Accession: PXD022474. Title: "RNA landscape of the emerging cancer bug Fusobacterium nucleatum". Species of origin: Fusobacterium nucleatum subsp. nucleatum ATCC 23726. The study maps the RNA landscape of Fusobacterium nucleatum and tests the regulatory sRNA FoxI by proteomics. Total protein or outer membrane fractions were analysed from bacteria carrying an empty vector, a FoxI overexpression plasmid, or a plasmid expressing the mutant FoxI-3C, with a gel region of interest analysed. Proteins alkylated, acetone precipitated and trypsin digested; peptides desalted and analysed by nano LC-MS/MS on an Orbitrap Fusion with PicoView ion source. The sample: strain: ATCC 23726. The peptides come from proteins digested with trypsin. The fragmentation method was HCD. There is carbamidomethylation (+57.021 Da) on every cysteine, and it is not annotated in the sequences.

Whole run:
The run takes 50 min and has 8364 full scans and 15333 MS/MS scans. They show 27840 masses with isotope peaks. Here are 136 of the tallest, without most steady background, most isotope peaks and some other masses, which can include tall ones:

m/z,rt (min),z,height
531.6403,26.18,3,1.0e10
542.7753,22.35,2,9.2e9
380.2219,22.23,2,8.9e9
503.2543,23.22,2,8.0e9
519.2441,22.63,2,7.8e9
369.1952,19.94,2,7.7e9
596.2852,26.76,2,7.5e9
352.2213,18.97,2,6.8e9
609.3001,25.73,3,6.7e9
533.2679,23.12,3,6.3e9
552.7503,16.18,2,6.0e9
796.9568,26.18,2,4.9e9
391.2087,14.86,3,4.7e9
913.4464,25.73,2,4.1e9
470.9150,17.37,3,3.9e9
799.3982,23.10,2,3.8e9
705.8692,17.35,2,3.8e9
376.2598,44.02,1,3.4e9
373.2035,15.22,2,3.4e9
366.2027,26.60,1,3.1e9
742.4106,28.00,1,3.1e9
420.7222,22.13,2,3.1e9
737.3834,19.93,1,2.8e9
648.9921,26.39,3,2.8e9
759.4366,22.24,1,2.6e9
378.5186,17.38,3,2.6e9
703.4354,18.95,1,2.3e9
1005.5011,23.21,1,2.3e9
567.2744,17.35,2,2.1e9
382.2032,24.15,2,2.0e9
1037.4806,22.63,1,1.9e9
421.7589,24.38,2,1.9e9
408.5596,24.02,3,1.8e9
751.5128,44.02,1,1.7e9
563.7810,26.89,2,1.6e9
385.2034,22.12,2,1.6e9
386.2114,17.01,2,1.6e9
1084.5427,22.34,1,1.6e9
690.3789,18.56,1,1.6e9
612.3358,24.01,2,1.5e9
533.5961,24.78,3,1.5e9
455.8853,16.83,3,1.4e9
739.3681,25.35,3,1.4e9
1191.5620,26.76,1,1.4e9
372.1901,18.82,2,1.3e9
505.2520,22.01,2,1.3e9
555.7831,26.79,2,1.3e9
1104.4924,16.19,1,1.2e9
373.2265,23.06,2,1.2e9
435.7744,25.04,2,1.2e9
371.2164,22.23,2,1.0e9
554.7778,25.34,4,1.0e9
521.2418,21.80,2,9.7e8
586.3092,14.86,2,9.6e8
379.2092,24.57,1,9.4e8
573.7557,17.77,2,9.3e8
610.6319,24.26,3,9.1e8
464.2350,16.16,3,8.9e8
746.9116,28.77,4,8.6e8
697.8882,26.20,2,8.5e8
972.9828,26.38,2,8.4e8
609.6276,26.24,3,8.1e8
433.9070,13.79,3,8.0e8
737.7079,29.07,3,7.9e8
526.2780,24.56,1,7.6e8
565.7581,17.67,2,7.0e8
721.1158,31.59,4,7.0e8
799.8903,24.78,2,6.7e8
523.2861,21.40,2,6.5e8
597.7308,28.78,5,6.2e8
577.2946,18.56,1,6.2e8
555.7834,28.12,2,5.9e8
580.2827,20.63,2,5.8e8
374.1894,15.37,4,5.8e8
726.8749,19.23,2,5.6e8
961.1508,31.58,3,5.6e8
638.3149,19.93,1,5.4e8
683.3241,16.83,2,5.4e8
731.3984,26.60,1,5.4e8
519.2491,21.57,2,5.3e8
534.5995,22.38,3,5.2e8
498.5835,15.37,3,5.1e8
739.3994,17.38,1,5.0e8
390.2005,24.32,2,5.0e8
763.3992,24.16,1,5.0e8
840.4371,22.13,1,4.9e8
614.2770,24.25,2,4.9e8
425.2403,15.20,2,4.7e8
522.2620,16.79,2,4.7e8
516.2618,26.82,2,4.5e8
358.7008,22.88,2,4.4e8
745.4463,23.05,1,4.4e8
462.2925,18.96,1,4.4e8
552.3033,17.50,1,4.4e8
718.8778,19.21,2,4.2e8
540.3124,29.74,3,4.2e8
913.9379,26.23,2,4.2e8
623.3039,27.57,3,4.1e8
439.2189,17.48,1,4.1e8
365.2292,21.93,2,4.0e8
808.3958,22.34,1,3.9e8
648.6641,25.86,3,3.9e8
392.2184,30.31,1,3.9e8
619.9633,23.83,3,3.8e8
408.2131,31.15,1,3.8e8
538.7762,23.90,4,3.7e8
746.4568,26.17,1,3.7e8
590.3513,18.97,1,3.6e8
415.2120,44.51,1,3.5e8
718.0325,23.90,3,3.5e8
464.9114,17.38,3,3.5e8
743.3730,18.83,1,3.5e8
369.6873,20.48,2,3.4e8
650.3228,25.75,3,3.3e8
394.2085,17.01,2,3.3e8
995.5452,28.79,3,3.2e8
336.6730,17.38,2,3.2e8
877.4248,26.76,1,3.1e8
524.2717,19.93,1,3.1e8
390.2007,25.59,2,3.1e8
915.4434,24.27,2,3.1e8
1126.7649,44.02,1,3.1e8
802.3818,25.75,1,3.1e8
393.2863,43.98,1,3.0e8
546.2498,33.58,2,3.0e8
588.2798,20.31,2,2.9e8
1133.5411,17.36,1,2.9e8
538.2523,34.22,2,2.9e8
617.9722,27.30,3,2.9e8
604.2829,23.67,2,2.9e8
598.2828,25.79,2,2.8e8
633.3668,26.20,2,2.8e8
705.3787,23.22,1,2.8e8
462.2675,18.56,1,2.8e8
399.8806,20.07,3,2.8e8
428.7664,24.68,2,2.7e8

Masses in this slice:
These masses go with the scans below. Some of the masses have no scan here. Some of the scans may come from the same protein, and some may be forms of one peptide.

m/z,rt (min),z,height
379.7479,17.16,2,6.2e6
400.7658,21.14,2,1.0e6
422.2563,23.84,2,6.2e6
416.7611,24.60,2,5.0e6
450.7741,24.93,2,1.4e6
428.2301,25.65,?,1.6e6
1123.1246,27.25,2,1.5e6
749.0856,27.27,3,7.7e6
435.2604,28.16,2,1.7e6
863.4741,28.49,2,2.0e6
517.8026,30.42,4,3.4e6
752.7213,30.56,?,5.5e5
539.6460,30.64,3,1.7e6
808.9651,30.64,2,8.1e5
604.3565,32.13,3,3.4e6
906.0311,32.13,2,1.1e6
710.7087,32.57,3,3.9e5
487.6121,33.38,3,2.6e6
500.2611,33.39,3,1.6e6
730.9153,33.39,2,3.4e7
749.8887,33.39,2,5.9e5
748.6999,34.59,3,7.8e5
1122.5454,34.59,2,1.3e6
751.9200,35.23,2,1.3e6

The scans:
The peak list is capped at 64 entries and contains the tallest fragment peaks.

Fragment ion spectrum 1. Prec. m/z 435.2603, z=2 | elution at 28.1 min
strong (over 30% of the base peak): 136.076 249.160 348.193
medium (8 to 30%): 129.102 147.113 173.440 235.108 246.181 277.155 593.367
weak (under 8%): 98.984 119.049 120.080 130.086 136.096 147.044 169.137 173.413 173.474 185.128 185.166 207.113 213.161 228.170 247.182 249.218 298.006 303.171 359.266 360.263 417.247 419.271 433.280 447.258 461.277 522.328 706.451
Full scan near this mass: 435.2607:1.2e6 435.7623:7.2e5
Hits:
1. YLAYLVK (very high, 99%)
Peak annotations:
| m/z | ion |
|---|---|
| 147.113 | y1 |
| 246.181 | y2 |
| 359.266 | y3 |
| 522.328 | y4 |
| 593.367 | y5 |
| 706.451 | y6 |
| 277.155 | b2 |
| 348.193 | b3 |
| 129.102 | y1-18 |
| 130.086 | y1-17 |
| 228.170 | y2-18 |
| 249.160 | a2 |
| 185.128 | int LA |
| 185.166 | int LV-28 |
| 207.113 | int AY-28 |
| 213.161 | int LV |
| 235.108 | int AY |
| 447.258 | int AYLV |
| 461.277 | int LAYL |
| 136.076 | imm(Y) |
| 247.182 | y2 iso1 |

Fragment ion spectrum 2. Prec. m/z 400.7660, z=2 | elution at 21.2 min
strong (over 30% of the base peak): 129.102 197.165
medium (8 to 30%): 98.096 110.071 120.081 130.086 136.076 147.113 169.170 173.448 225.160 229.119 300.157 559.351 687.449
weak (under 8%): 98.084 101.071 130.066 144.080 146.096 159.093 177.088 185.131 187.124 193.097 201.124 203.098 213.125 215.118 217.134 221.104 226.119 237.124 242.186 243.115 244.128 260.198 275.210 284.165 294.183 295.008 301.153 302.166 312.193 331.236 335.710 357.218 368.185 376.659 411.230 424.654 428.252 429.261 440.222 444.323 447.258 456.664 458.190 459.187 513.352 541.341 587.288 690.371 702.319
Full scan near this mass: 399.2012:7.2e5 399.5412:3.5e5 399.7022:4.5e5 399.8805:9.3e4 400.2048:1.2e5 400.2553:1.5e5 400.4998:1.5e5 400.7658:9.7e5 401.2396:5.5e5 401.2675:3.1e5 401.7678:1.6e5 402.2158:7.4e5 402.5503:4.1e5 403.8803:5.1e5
Hits:
1. IKDLALK (very high, 98%)
Peak annotations:
| m/z | ion |
|---|---|
| 147.113 | y1 |
| 260.198 | y2 |
| 331.236 | y3 |
| 444.323 | y4 |
| 559.351 | y5 |
| 687.449 | y6 |
| 242.186 | b2 |
| 357.218 | b3 |
| 541.341 | b5 |
| 129.102 | y1-18 |
| 130.086 | y1-17 |
| 335.710 | y6-17^2 |
| 225.160 | b2-17 |

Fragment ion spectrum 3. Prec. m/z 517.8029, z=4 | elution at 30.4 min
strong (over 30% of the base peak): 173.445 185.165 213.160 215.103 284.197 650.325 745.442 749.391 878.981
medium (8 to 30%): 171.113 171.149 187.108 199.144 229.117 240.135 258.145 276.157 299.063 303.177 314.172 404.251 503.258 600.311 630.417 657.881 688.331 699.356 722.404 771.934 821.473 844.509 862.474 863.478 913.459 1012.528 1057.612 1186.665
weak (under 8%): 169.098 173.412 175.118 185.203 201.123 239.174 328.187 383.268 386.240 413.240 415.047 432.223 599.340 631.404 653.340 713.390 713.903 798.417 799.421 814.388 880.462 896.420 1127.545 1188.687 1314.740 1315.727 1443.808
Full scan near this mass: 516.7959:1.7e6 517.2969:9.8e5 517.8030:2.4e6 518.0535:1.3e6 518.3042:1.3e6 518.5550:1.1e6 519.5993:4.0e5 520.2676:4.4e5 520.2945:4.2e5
Hits:
1. IVVDVVEKENVVDLLKEK (very high, 99%)
Peak annotations:
| m/z | ion |
|---|---|
| 276.157 | y2 |
| 404.251 | y3 |
| 630.417 | y5 |
| 745.442 | y6 |
| 844.509 | y7 |
| 1057.612 | y9 |
| 1186.665 | y10 |
| 1314.740 | y11 |
| 657.881 | y11^2 |
| 1443.808 | y12 |
| 722.404 | y12^2 |
| 771.934 | y13^2 |
| 821.473 | y14^2 |
| 878.981 | y15^2 |
| 213.160 | b2 |
| 258.145 | y2-18 |
| 386.240 | y3-18 |
| 713.390 | y12-18^2 |
| 713.903 | y12-17^2 |
| 185.165 | a2 |
| 314.172 | int VVD |
| 328.187 | int VVE |
| 413.240 | int VVDV |

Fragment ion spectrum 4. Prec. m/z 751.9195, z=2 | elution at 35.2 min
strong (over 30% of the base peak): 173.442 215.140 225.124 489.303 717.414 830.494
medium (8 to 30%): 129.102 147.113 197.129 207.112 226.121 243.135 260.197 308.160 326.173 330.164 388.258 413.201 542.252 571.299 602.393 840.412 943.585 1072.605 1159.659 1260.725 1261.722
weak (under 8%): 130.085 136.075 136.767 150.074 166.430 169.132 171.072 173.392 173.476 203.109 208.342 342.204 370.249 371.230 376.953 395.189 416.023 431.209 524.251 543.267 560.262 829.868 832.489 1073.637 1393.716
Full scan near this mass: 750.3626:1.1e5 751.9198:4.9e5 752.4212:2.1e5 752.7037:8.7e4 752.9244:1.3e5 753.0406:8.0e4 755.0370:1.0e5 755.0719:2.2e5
Hits:
1. [Acetyl]-VTTSELLDITQLK (high, 85%)
Peak annotations:
| m/z | ion |
|---|---|
| 147.113 | y1 |
| 260.197 | y2 |
| 388.258 | y3 |
| 489.303 | y4 |
| 602.393 | y5 |
| 717.414 | y6 |
| 830.494 | y7 |
| 943.585 | y8 |
| 1072.605 | y9 |
| 1159.659 | y10 |
| 1260.725 | y11 |
| 243.135 | b2 |
| 431.209 | b4 |
| 560.262 | b5 |
| 129.102 | y1-18 |
| 130.085 | y1-17 |
| 371.230 | y3-17 |
| 225.124 | b2-18 |
| 326.173 | b3-18 |
| 413.201 | b4-18 |
| 542.252 | b5-18 |
| 215.140 | a2 |
| 330.164 | int SEL |
| 342.204 | int LLD |
| 1261.722 | y11 iso1 |

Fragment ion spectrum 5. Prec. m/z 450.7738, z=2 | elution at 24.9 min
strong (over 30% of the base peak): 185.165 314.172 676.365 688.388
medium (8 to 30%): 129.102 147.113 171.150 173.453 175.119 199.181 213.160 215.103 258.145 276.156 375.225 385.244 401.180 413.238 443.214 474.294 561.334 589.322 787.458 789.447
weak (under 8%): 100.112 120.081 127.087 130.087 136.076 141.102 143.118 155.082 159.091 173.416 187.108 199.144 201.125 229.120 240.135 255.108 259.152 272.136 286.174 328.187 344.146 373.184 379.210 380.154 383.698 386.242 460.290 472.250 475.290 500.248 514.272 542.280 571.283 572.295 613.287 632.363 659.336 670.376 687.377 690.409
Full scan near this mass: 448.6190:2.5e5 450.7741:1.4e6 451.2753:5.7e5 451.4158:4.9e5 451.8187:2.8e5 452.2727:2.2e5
Hits:
1. IVVDVVEK (very high, 99%)
Peak annotations:
| m/z | ion |
|---|---|
| 147.113 | y1 |
| 276.156 | y2 |
| 375.225 | y3 |
| 474.294 | y4 |
| 589.322 | y5 |
| 688.388 | y6 |
| 787.458 | y7 |
| 213.160 | b2 |
| 129.102 | y1-18 |
| 130.087 | y1-17 |
| 258.145 | y2-18 |
| 572.295 | y5-17 |
| 670.376 | y6-18 |
| 185.165 | a2 |
| 171.150 | int VV-28 |
| 187.108 | int VD-28 |
| 199.144 | int VV |
| 201.125 | int VE-28 |
| 215.103 | int VD |
| 229.120 | int VE |
| 314.172 | int VVD |
| 328.187 | int VVE |
| 413.238 | int VVDV |
| 443.214 | int DVVE |

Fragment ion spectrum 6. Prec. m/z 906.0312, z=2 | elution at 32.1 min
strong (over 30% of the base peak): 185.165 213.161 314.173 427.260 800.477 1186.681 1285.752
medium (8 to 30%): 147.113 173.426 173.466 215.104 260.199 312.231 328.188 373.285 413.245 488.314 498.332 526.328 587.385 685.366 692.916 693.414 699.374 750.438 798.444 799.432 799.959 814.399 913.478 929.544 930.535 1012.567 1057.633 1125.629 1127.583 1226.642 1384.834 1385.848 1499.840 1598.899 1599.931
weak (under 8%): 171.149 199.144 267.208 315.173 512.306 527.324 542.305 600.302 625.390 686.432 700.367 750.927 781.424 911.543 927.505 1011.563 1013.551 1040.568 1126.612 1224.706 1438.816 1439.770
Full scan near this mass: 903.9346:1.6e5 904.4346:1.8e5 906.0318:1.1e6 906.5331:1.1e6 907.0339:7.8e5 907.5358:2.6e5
Relative to scan 3, this peptide measures about 257.13 Da lighter. Recurring here: scan 3's b2. Shifted by that mass: that scan's y3 to 147.113 (y1 here), y5 to 373.285 (y3 here), y6 to 488.314 (y4 here), y7 to 587.385 (y5 here), y10 to 929.544 (y8 here).
Hits:
1. IVVDVVEKENVVDLLK (very high, 99%)
Peak annotations:
| m/z | ion |
|---|---|
| 147.113 | y1 |
| 260.199 | y2 |
| 373.285 | y3 |
| 488.314 | y4 |
| 587.385 | y5 |
| 929.544 | y8 |
| 1057.633 | y9 |
| 1186.681 | y10 |
| 1285.752 | y11 |
| 1384.834 | y12 |
| 692.916 | y12^2 |
| 1499.840 | y13 |
| 750.438 | y13^2 |
| 1598.899 | y14 |
| 799.959 | y14^2 |
| 213.161 | b2 |
| 312.231 | b3 |
| 427.260 | b4 |
| 526.328 | b5 |
| 625.390 | b6 |
| 1011.563 | b9 |
| 1125.629 | b10 |
| 1224.706 | b11 |
| 1438.816 | b13 |
| 911.543 | y8-18 |
| 185.165 | a2 |
| 498.332 | a5 |
| 215.104 | int VD |
| 314.173 | int VVD |
| 328.188 | int VVE |
| 413.245 | int VVDV |
| 693.414 | y12^2 iso1 |
| 1385.848 | y12 iso1 |

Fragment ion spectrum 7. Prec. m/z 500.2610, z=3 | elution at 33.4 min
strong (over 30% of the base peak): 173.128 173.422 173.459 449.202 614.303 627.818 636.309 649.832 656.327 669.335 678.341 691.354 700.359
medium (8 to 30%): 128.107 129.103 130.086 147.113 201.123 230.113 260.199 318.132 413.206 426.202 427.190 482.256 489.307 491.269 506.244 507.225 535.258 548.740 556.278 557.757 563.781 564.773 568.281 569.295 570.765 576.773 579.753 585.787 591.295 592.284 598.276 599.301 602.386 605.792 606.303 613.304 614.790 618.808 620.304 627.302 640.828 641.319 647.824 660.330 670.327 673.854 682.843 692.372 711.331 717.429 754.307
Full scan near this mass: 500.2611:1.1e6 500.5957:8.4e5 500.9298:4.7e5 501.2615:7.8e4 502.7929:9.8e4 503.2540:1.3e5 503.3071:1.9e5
Compared with scan 4, the neutral mass is about 4.06 Da lighter. Shared peaks include that scan's y1, y2, y4 and y5.
Hits:
1. VTTSELLDITQLK and a calcium ion in place of two protons (+37.947 Da), position not fixed by the fragments (high, 90%)
Peak annotations:
| m/z | ion |
|---|---|
| 147.113 | y1 |
| 260.199 | y2 |
| 489.307 | y4 |
| 602.386 | y5 |
| 491.269 | y8^2 |
| 599.301 | y10^2 |
| 649.832 | y11^2 |
| 700.359 | y12^2 |
| 201.123 | b2 |
| 129.103 | y1-18 |
| 130.086 | y1-17 |
| 482.256 | y8-18^2 |
| 640.828 | y11-18^2 |
| 641.319 | y11-17^2 |
| 691.354 | y12-18^2 |
| 173.128 | a2 |
| 318.132 | int TSE |

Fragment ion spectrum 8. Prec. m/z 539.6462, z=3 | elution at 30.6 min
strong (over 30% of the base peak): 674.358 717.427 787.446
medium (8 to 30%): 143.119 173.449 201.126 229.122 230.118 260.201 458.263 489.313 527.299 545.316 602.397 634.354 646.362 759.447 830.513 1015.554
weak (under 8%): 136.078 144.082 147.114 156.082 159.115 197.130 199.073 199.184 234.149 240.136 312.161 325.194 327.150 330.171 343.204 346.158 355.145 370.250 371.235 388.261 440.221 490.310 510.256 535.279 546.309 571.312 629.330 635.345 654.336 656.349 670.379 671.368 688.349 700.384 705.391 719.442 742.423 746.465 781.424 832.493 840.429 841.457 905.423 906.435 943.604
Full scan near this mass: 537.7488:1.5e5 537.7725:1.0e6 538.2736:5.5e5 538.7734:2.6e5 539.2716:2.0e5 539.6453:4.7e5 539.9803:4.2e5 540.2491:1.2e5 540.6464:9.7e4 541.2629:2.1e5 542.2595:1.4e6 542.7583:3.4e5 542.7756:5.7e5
Against scan 4, the neutral mass is about 114.09 Da heavier. The peaks in common include scan 4's y1, y2, y3, y4, y5, y6, y7 and y8. Shifted by that mass: scan 4's b5 to 674.358 (b6 here).
Hits:
1. RVTTSELLDITQLK (very high, 99%)
Peak annotations:
| m/z | ion |
|---|---|
| 147.114 | y1 |
| 260.201 | y2 |
| 388.261 | y3 |
| 489.313 | y4 |
| 602.397 | y5 |
| 717.427 | y6 |
| 830.513 | y7 |
| 943.604 | y8 |
| 545.316 | b5 |
| 674.358 | b6 |
| 787.446 | b7 |
| 1015.554 | b9 |
| 370.250 | y3-18 |
| 371.235 | y3-17 |
| 527.299 | b5-18 |
| 656.349 | b6-18 |
| 670.379 | b12-18^2 |
| 646.362 | a6 |
| 759.447 | a7 |
| 201.126 | int VT |
| 229.122 | int LD |
| 230.118 | int TQ |
| 312.161 | int SEL-18 |
| 325.194 | int ITQ-18 |
| 330.171 | int SEL |
| 343.204 | int ITQ |

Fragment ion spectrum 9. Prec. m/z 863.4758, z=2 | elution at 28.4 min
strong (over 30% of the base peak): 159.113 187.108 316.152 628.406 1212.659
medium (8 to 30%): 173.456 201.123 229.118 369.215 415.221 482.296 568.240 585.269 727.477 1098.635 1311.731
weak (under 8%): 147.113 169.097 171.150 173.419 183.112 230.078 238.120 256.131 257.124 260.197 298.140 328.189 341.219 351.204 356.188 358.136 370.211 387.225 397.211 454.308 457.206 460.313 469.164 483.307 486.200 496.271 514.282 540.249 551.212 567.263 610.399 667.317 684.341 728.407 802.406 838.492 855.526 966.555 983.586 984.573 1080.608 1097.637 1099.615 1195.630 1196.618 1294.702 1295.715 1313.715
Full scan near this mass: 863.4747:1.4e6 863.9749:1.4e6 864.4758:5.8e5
Hits:
1. SVEVVN[Deamidated]NQQVPASLIK (moderate, 65%)
2. SVEVVNN[Deamidated]QQVPASLIK (very low, 30%)
Peak annotations for the leading candidate:
| m/z | ion |
|---|---|
| 147.113 | y1 |
| 260.197 | y2 |
| 460.313 | y4 |
| 628.406 | y6 |
| 727.477 | y7 |
| 855.526 | y8 |
| 983.586 | y9 |
| 1097.637 | y10 |
| 1212.659 | y11 |
| 1311.731 | y12 |
| 187.108 | b2 |
| 316.152 | b3 |
| 415.221 | b4 |
| 514.282 | b5 |
| 610.399 | y6-18 |
| 838.492 | y8-17 |
| 966.555 | y9-17 |
| 1080.608 | y10-17 |
| 1195.630 | y11-17 |
| 1294.702 | y12-17 |
| 169.097 | b2-18 |
| 298.140 | b3-18 |
| 397.211 | b4-18 |
| 496.271 | b5-18 |
| 159.113 | a2 |
| 387.225 | a4 |
| 183.112 | int SL-18 |
| 201.123 | int SL |
| 229.118 | int VE |
| 230.078 | int N[Deamidated]N |
| 238.120 | int PAS-18 |
| 256.131 | int PAS |
| 257.124 | int QQ |
| 328.189 | int VEV |
| 358.136 | int N[Deamidated]NQ |
| 369.215 | int PASL |
| 457.206 | int VN[Deamidated]NQ |
| 482.296 | int PASLI |
| 1098.635 | y10 iso1 |
| 1295.715 | y12-17 iso1 |

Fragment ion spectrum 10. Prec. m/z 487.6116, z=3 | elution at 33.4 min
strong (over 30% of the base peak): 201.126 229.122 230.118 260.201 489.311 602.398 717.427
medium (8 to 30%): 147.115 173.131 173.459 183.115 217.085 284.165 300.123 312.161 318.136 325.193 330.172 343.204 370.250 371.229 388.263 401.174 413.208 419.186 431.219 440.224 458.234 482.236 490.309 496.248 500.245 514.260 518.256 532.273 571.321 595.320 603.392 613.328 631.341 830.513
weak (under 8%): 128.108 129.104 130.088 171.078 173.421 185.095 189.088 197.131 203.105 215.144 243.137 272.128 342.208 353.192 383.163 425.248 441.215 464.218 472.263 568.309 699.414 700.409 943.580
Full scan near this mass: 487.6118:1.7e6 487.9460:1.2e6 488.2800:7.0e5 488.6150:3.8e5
Relative to scan 7, the neutral mass is about 37.95 Da lighter. Shared peaks include scan 7's b2, y1, y2, y4 and y5.
Hits:
1. VTTSELLDITQLK (very high, 99%)
Peak annotations:
| m/z | ion |
|---|---|
| 147.115 | y1 |
| 260.201 | y2 |
| 388.263 | y3 |
| 489.311 | y4 |
| 602.398 | y5 |
| 717.427 | y6 |
| 830.513 | y7 |
| 201.126 | b2 |
| 518.256 | b5 |
| 631.341 | b6 |
| 129.104 | y1-18 |
| 130.088 | y1-17 |
| 370.250 | y3-18 |
| 699.414 | y6-18 |
| 183.115 | b2-18 |
| 284.165 | b3-18 |
| 500.245 | b5-18 |
| 613.328 | b6-18 |
| 173.131 | a2 |
| 171.078 | int TS-18 |
| 185.095 | int TT-18 |
| 189.088 | int TS |
| 197.131 | int IT-18 |
| 203.105 | int TT |
| 215.144 | int IT |
| 217.085 | int SE |
| 229.122 | int LD |
| 230.118 | int TQ |
| 243.137 | int EL |
| 300.123 | int TSE-18 |
| 312.161 | int SEL-18 |
| 318.136 | int TSE |
| 325.193 | int ITQ-18 |
| 330.172 | int SEL |
| 342.208 | int LLD |
| 343.204 | int ITQ |
| 419.186 | int TTSE |
| 431.219 | int TSEL |
| 458.234 | int DITQ |

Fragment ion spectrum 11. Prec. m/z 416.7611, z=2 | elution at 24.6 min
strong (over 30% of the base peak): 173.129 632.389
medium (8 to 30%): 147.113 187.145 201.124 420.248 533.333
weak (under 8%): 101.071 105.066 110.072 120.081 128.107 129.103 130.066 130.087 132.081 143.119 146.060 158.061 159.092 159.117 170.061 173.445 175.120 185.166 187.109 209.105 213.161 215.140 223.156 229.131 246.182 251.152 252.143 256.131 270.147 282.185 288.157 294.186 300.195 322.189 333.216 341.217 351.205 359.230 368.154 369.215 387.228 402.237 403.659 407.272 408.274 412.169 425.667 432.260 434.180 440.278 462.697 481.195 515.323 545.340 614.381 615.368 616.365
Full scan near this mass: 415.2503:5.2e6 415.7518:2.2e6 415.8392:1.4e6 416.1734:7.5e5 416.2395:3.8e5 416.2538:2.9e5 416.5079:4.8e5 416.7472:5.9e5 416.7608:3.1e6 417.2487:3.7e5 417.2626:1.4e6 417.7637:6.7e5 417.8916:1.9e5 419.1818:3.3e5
Hits:
1. SIVLSSVK (low, 50%)
2. SIVISSVK (low, 50%)
Peak annotations for the leading candidate:
| m/z | ion |
|---|---|
| 147.113 | y1 |
| 246.182 | y2 |
| 333.216 | y3 |
| 420.248 | y4 |
| 533.333 | y5 |
| 201.124 | b2 |
| 300.195 | b3 |
| 129.103 | y1-18 |
| 130.087 | y1-17 |
| 402.237 | y4-18 |
| 515.323 | y5-18 |
| 615.368 | y6-17 |
| 282.185 | b3-18 |
| 173.129 | a2 |
| 185.166 | int IV-28 |
| 187.109 | int SV |
| 213.161 | int IV |
| 270.147 | int LSS-18 |
| 288.157 | int LSS |
| 387.228 | int VLSS |

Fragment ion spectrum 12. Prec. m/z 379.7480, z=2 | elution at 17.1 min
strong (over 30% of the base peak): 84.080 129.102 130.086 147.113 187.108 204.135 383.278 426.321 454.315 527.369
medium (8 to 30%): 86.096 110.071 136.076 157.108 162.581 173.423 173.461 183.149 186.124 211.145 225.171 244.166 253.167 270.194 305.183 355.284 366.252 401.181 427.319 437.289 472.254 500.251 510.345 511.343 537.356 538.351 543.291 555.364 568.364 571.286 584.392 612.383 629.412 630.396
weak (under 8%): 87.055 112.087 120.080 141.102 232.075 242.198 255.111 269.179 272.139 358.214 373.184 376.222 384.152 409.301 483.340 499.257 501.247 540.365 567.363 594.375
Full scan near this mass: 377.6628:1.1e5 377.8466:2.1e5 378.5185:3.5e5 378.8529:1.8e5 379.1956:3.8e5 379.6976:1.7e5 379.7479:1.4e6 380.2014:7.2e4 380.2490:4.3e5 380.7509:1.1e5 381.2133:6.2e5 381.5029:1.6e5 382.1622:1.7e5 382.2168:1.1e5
Hits:
1. RLLATGK (very high, 99%)
Peak annotations:
| m/z | ion |
|---|---|
| 147.113 | y1 |
| 204.135 | y2 |
| 305.183 | y3 |
| 376.222 | y4 |
| 270.194 | b2 |
| 383.278 | b3 |
| 454.315 | b4 |
| 555.364 | b5 |
| 612.383 | b6 |
| 129.102 | y1-18 |
| 130.086 | y1-17 |
| 186.124 | y2-18 |
| 187.108 | y2-17 |
| 358.214 | y4-18 |
| 253.167 | b2-17 |
| 366.252 | b3-17 |
| 437.289 | b4-17 |
| 537.356 | b5-18 |
| 269.179 | b5-18^2 |
| 594.375 | b6-18 |
| 242.198 | a2 |
| 355.284 | a3 |
| 426.321 | a4 |
| 527.369 | a5 |
| 584.392 | a6 |
| 84.080 | imm(K-17) |
| 86.096 | imm(L/I) |
| 112.087 | imm(R-17) |

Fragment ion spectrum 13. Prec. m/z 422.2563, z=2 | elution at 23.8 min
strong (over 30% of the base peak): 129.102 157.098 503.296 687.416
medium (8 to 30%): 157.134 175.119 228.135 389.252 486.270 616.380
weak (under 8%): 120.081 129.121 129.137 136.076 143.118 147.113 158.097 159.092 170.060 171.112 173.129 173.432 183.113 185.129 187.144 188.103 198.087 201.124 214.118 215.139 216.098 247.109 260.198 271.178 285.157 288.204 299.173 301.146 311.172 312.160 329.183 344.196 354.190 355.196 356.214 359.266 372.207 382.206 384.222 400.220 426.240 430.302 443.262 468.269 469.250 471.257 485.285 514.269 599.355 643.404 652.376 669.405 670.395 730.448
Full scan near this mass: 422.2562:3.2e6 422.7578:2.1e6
Hits:
1. GVAINTLR (very high, 99%)
Peak annotations:
| m/z | ion |
|---|---|
| 175.119 | y1 |
| 288.204 | y2 |
| 389.252 | y3 |
| 503.296 | y4 |
| 616.380 | y5 |
| 687.416 | y6 |
| 157.098 | b2 |
| 228.135 | b3 |
| 271.178 | y2-17 |
| 485.285 | y4-18 |
| 486.270 | y4-17 |
| 599.355 | y5-17 |
| 670.395 | y6-17 |
| 129.102 | a2 |
| 143.118 | int VA-28 |
| 157.134 | int AI-28 |
| 171.112 | int VA |
| 185.129 | int AI |
| 187.144 | int TL-28 |
| 188.103 | int NT-28 |
| 198.087 | int NT-18 |
| 215.139 | int TL |
| 216.098 | int NT |
| 299.173 | int AIN |
| 311.172 | int INT-18 |
| 329.183 | int INT |
| 400.220 | int AINT |

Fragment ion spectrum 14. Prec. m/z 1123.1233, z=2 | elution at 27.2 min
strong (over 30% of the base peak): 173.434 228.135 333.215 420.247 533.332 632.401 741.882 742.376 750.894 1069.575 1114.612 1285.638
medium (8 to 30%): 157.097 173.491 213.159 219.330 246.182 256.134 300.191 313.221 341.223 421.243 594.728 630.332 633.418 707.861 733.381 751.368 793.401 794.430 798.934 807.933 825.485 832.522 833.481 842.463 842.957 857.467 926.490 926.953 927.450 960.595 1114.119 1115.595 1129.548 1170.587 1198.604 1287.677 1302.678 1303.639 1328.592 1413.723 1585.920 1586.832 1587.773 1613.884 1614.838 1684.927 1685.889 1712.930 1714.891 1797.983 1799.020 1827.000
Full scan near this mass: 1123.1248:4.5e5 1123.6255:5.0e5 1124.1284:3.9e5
Hits:
1. GVAINTLREDTDKSIVLSSVK (low, 50%)
2. GVAINTLREDTDKSIVISSVK (low, 50%)
Peak annotations for the leading candidate:
| m/z | ion |
|---|---|
| 246.182 | y2 |
| 333.215 | y3 |
| 420.247 | y4 |
| 533.332 | y5 |
| 632.401 | y6 |
| 832.522 | y8 |
| 960.595 | y9 |
| 157.097 | b2 |
| 228.135 | b3 |
| 341.223 | b4 |
| 825.485 | b8 |
| 1069.575 | b10 |
| 1285.638 | b12 |
| 1413.723 | b13 |
| 750.894 | b14^2 |
| 1613.884 | b15 |
| 1712.930 | b16 |
| 741.882 | b14-18^2 |
| 742.376 | b14-17^2 |
| 798.934 | b15-17^2 |
| 1684.927 | a16 |
| 1114.119 | prec-18^2 |
| 1114.612 | prec-17^2 |
| 300.191 | int SIV |

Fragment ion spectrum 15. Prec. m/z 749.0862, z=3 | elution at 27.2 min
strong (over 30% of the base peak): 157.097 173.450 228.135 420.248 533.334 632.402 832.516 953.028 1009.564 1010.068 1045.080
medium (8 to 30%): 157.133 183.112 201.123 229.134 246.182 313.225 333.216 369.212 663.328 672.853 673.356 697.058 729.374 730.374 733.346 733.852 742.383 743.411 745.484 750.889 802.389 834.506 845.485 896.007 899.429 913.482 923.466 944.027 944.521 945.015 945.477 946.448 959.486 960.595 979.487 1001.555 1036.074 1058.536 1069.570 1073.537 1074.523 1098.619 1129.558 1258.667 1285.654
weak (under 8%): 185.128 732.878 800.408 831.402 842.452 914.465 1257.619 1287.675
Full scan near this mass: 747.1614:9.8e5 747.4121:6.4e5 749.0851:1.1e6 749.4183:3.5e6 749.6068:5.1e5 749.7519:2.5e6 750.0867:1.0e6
Hits:
1. GVAINTLREDTDKSIVLSSVK (low, 50%)
2. GVAINTLREDTDKSIVISSVK (low, 50%)
Peak annotations for the leading candidate:
| m/z | ion |
|---|---|
| 246.182 | y2 |
| 333.216 | y3 |
| 420.248 | y4 |
| 533.334 | y5 |
| 632.402 | y6 |
| 745.484 | y7 |
| 832.516 | y8 |
| 845.485 | y15^2 |
| 896.007 | y16^2 |
| 953.028 | y17^2 |
| 1009.564 | y18^2 |
| 1045.080 | y19^2 |
| 697.058 | y19^3 |
| 157.097 | b2 |
| 228.135 | b3 |
| 1069.570 | b10 |
| 1285.654 | b12 |
| 750.889 | b14^2 |
| 944.027 | y17-18^2 |
| 944.521 | y17-17^2 |
| 1036.074 | y19-18^2 |
| 742.383 | b14-17^2 |
| 743.411 | prec-17^3 |
| 157.133 | int AI-28 |
| 183.112 | int SI-18 |
| 185.128 | int AI |
| 201.123 | int SI |
| 945.015 | y17-17^2 iso1 |
| 1010.068 | y18^2 iso1 |

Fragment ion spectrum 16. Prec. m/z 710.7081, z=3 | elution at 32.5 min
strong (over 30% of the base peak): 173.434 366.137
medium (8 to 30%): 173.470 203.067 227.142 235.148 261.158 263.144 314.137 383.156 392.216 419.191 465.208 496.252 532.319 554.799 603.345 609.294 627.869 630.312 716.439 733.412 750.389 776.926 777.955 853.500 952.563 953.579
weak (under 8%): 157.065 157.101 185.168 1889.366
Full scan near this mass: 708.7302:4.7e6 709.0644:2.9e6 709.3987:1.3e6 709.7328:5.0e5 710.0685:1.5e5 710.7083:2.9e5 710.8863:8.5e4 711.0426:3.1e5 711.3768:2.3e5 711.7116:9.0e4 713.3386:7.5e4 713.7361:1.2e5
Hits:
1. SDYVISPDTSIVHIASALNK (very high, 99%)
Peak annotations:
| m/z | ion |
|---|---|
| 261.158 | y2 |
| 532.319 | y5 |
| 603.345 | y6 |
| 716.439 | y7 |
| 853.500 | y8 |
| 952.563 | y9 |
| 733.412 | y14^2 |
| 776.926 | y15^2 |
| 203.067 | b2 |
| 366.137 | b3 |
| 465.208 | b4 |
| 314.137 | int PDT |

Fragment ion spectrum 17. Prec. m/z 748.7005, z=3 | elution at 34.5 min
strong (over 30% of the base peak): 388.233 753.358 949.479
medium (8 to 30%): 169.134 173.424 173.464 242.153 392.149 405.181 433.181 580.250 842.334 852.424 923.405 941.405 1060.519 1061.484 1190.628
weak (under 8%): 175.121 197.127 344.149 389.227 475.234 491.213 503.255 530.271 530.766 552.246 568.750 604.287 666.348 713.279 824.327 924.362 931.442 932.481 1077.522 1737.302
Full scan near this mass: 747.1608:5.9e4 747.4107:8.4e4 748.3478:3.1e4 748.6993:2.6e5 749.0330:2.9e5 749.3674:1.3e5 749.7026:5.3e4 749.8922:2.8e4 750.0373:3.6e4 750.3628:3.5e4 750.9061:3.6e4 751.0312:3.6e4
Hits:
1. ETGYFEDVILQPVSYDGGVR (very high, 99%)
Peak annotations:
| m/z | ion |
|---|---|
| 175.121 | y1 |
| 388.233 | y4 |
| 503.255 | y5 |
| 753.358 | y7 |
| 852.424 | y8 |
| 949.479 | y9 |
| 475.234 | y9^2 |
| 1077.522 | y10 |
| 1190.628 | y11 |
| 842.334 | b7 |
| 941.405 | b8 |
| 1060.519 | y10-17 |
| 530.271 | y10-18^2 |
| 530.766 | y10-17^2 |
| 433.181 | b4-18 |
| 580.250 | b5-18 |
| 824.327 | b7-18 |
| 242.153 | int LQ |
| 344.149 | int EDV |
| 392.149 | int FED |

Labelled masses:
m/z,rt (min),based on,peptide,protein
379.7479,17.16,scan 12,RLLATGK,"Outer membrane protein, OMP85 family (D5REY3)"
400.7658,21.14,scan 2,IKDLALK,Heptosyltransferase (D5RB41)
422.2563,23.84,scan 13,GVAINTLR,"Outer membrane protein, OMP85 family (D5REY3)"
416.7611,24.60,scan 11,SIVLSSVK (I or L uncertain),"Outer membrane protein, OMP85 family (D5REY3)"
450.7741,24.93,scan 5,IVVDVVEK,"Outer membrane protein, OMP85 family (D5REY3)"
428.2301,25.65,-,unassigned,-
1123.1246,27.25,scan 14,GVAINTLREDTDKSIVLSSVK (I or L uncertain),"Outer membrane protein, OMP85 family (D5REY3)"
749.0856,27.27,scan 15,GVAINTLREDTDKSIVLSSVK (I or L uncertain),"Outer membrane protein, OMP85 family (D5REY3)"
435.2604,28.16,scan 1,YLAYLVK,Heptosyltransferase (D5RB41)
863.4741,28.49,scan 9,SVEVVN[Deamidated]NQQVPASLIK (site uncertain),"Outer membrane protein, OMP85 family (D5REY3)"
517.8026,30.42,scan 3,IVVDVVEKENVVDLLKEK,"Outer membrane protein, OMP85 family (D5REY3)"
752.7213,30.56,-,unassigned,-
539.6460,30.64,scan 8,RVTTSELLDITQLK,"Outer membrane protein, OMP85 family (D5REY3)"
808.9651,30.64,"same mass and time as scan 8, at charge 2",RVTTSELLDITQLK,"Outer membrane protein, OMP85 family (D5REY3)"
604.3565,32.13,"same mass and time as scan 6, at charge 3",IVVDVVEKENVVDLLK,"Outer membrane protein, OMP85 family (D5REY3)"
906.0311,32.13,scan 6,IVVDVVEKENVVDLLK,"Outer membrane protein, OMP85 family (D5REY3)"
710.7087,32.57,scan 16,SDYVISPDTSIVHIASALNK,Heptosyltransferase (D5RB41)
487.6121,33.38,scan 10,VTTSELLDITQLK,"Outer membrane protein, OMP85 family (D5REY3)"
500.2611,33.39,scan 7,VTTSELLDITQLK with a calcium ion in place of two protons (+37.947 Da); the site is not settled,"Outer membrane protein, OMP85 family (D5REY3)"
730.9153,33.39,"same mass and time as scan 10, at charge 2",VTTSELLDITQLK,"Outer membrane protein, OMP85 family (D5REY3)"
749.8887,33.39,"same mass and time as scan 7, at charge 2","VTTSELLDITQLK, carrying a calcium ion in place of two protons (+37.947 Da) at an undetermined site","Outer membrane protein, OMP85 family (D5REY3)"
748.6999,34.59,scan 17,ETGYFEDVILQPVSYDGGVR,"Outer membrane protein, OMP85 family (D5REY3)"
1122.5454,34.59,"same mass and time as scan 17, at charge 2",ETGYFEDVILQPVSYDGGVR,"Outer membrane protein, OMP85 family (D5REY3)"
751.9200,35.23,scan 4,[Acetyl]-VTTSELLDITQLK,"Outer membrane protein, OMP85 family (D5REY3)"

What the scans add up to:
- Scans 1, 2 and 16: 3 peptides of Heptosyltransferase (HMPREF0397_0426, D5RB41). These scans cover residues 113-119, 182-188 and 296-315 of its 379 residues.
- Scans 3, 4, 5, 6, 7, 8, 9, 10, 11, 12, 13, 14, 15 and 17: 11 peptides of Outer membrane protein, OMP85 family (HMPREF0397_1768, D5REY3). These scans cover residues 32-47, 72-130, 136-149 and 165-171 of its 702 residues.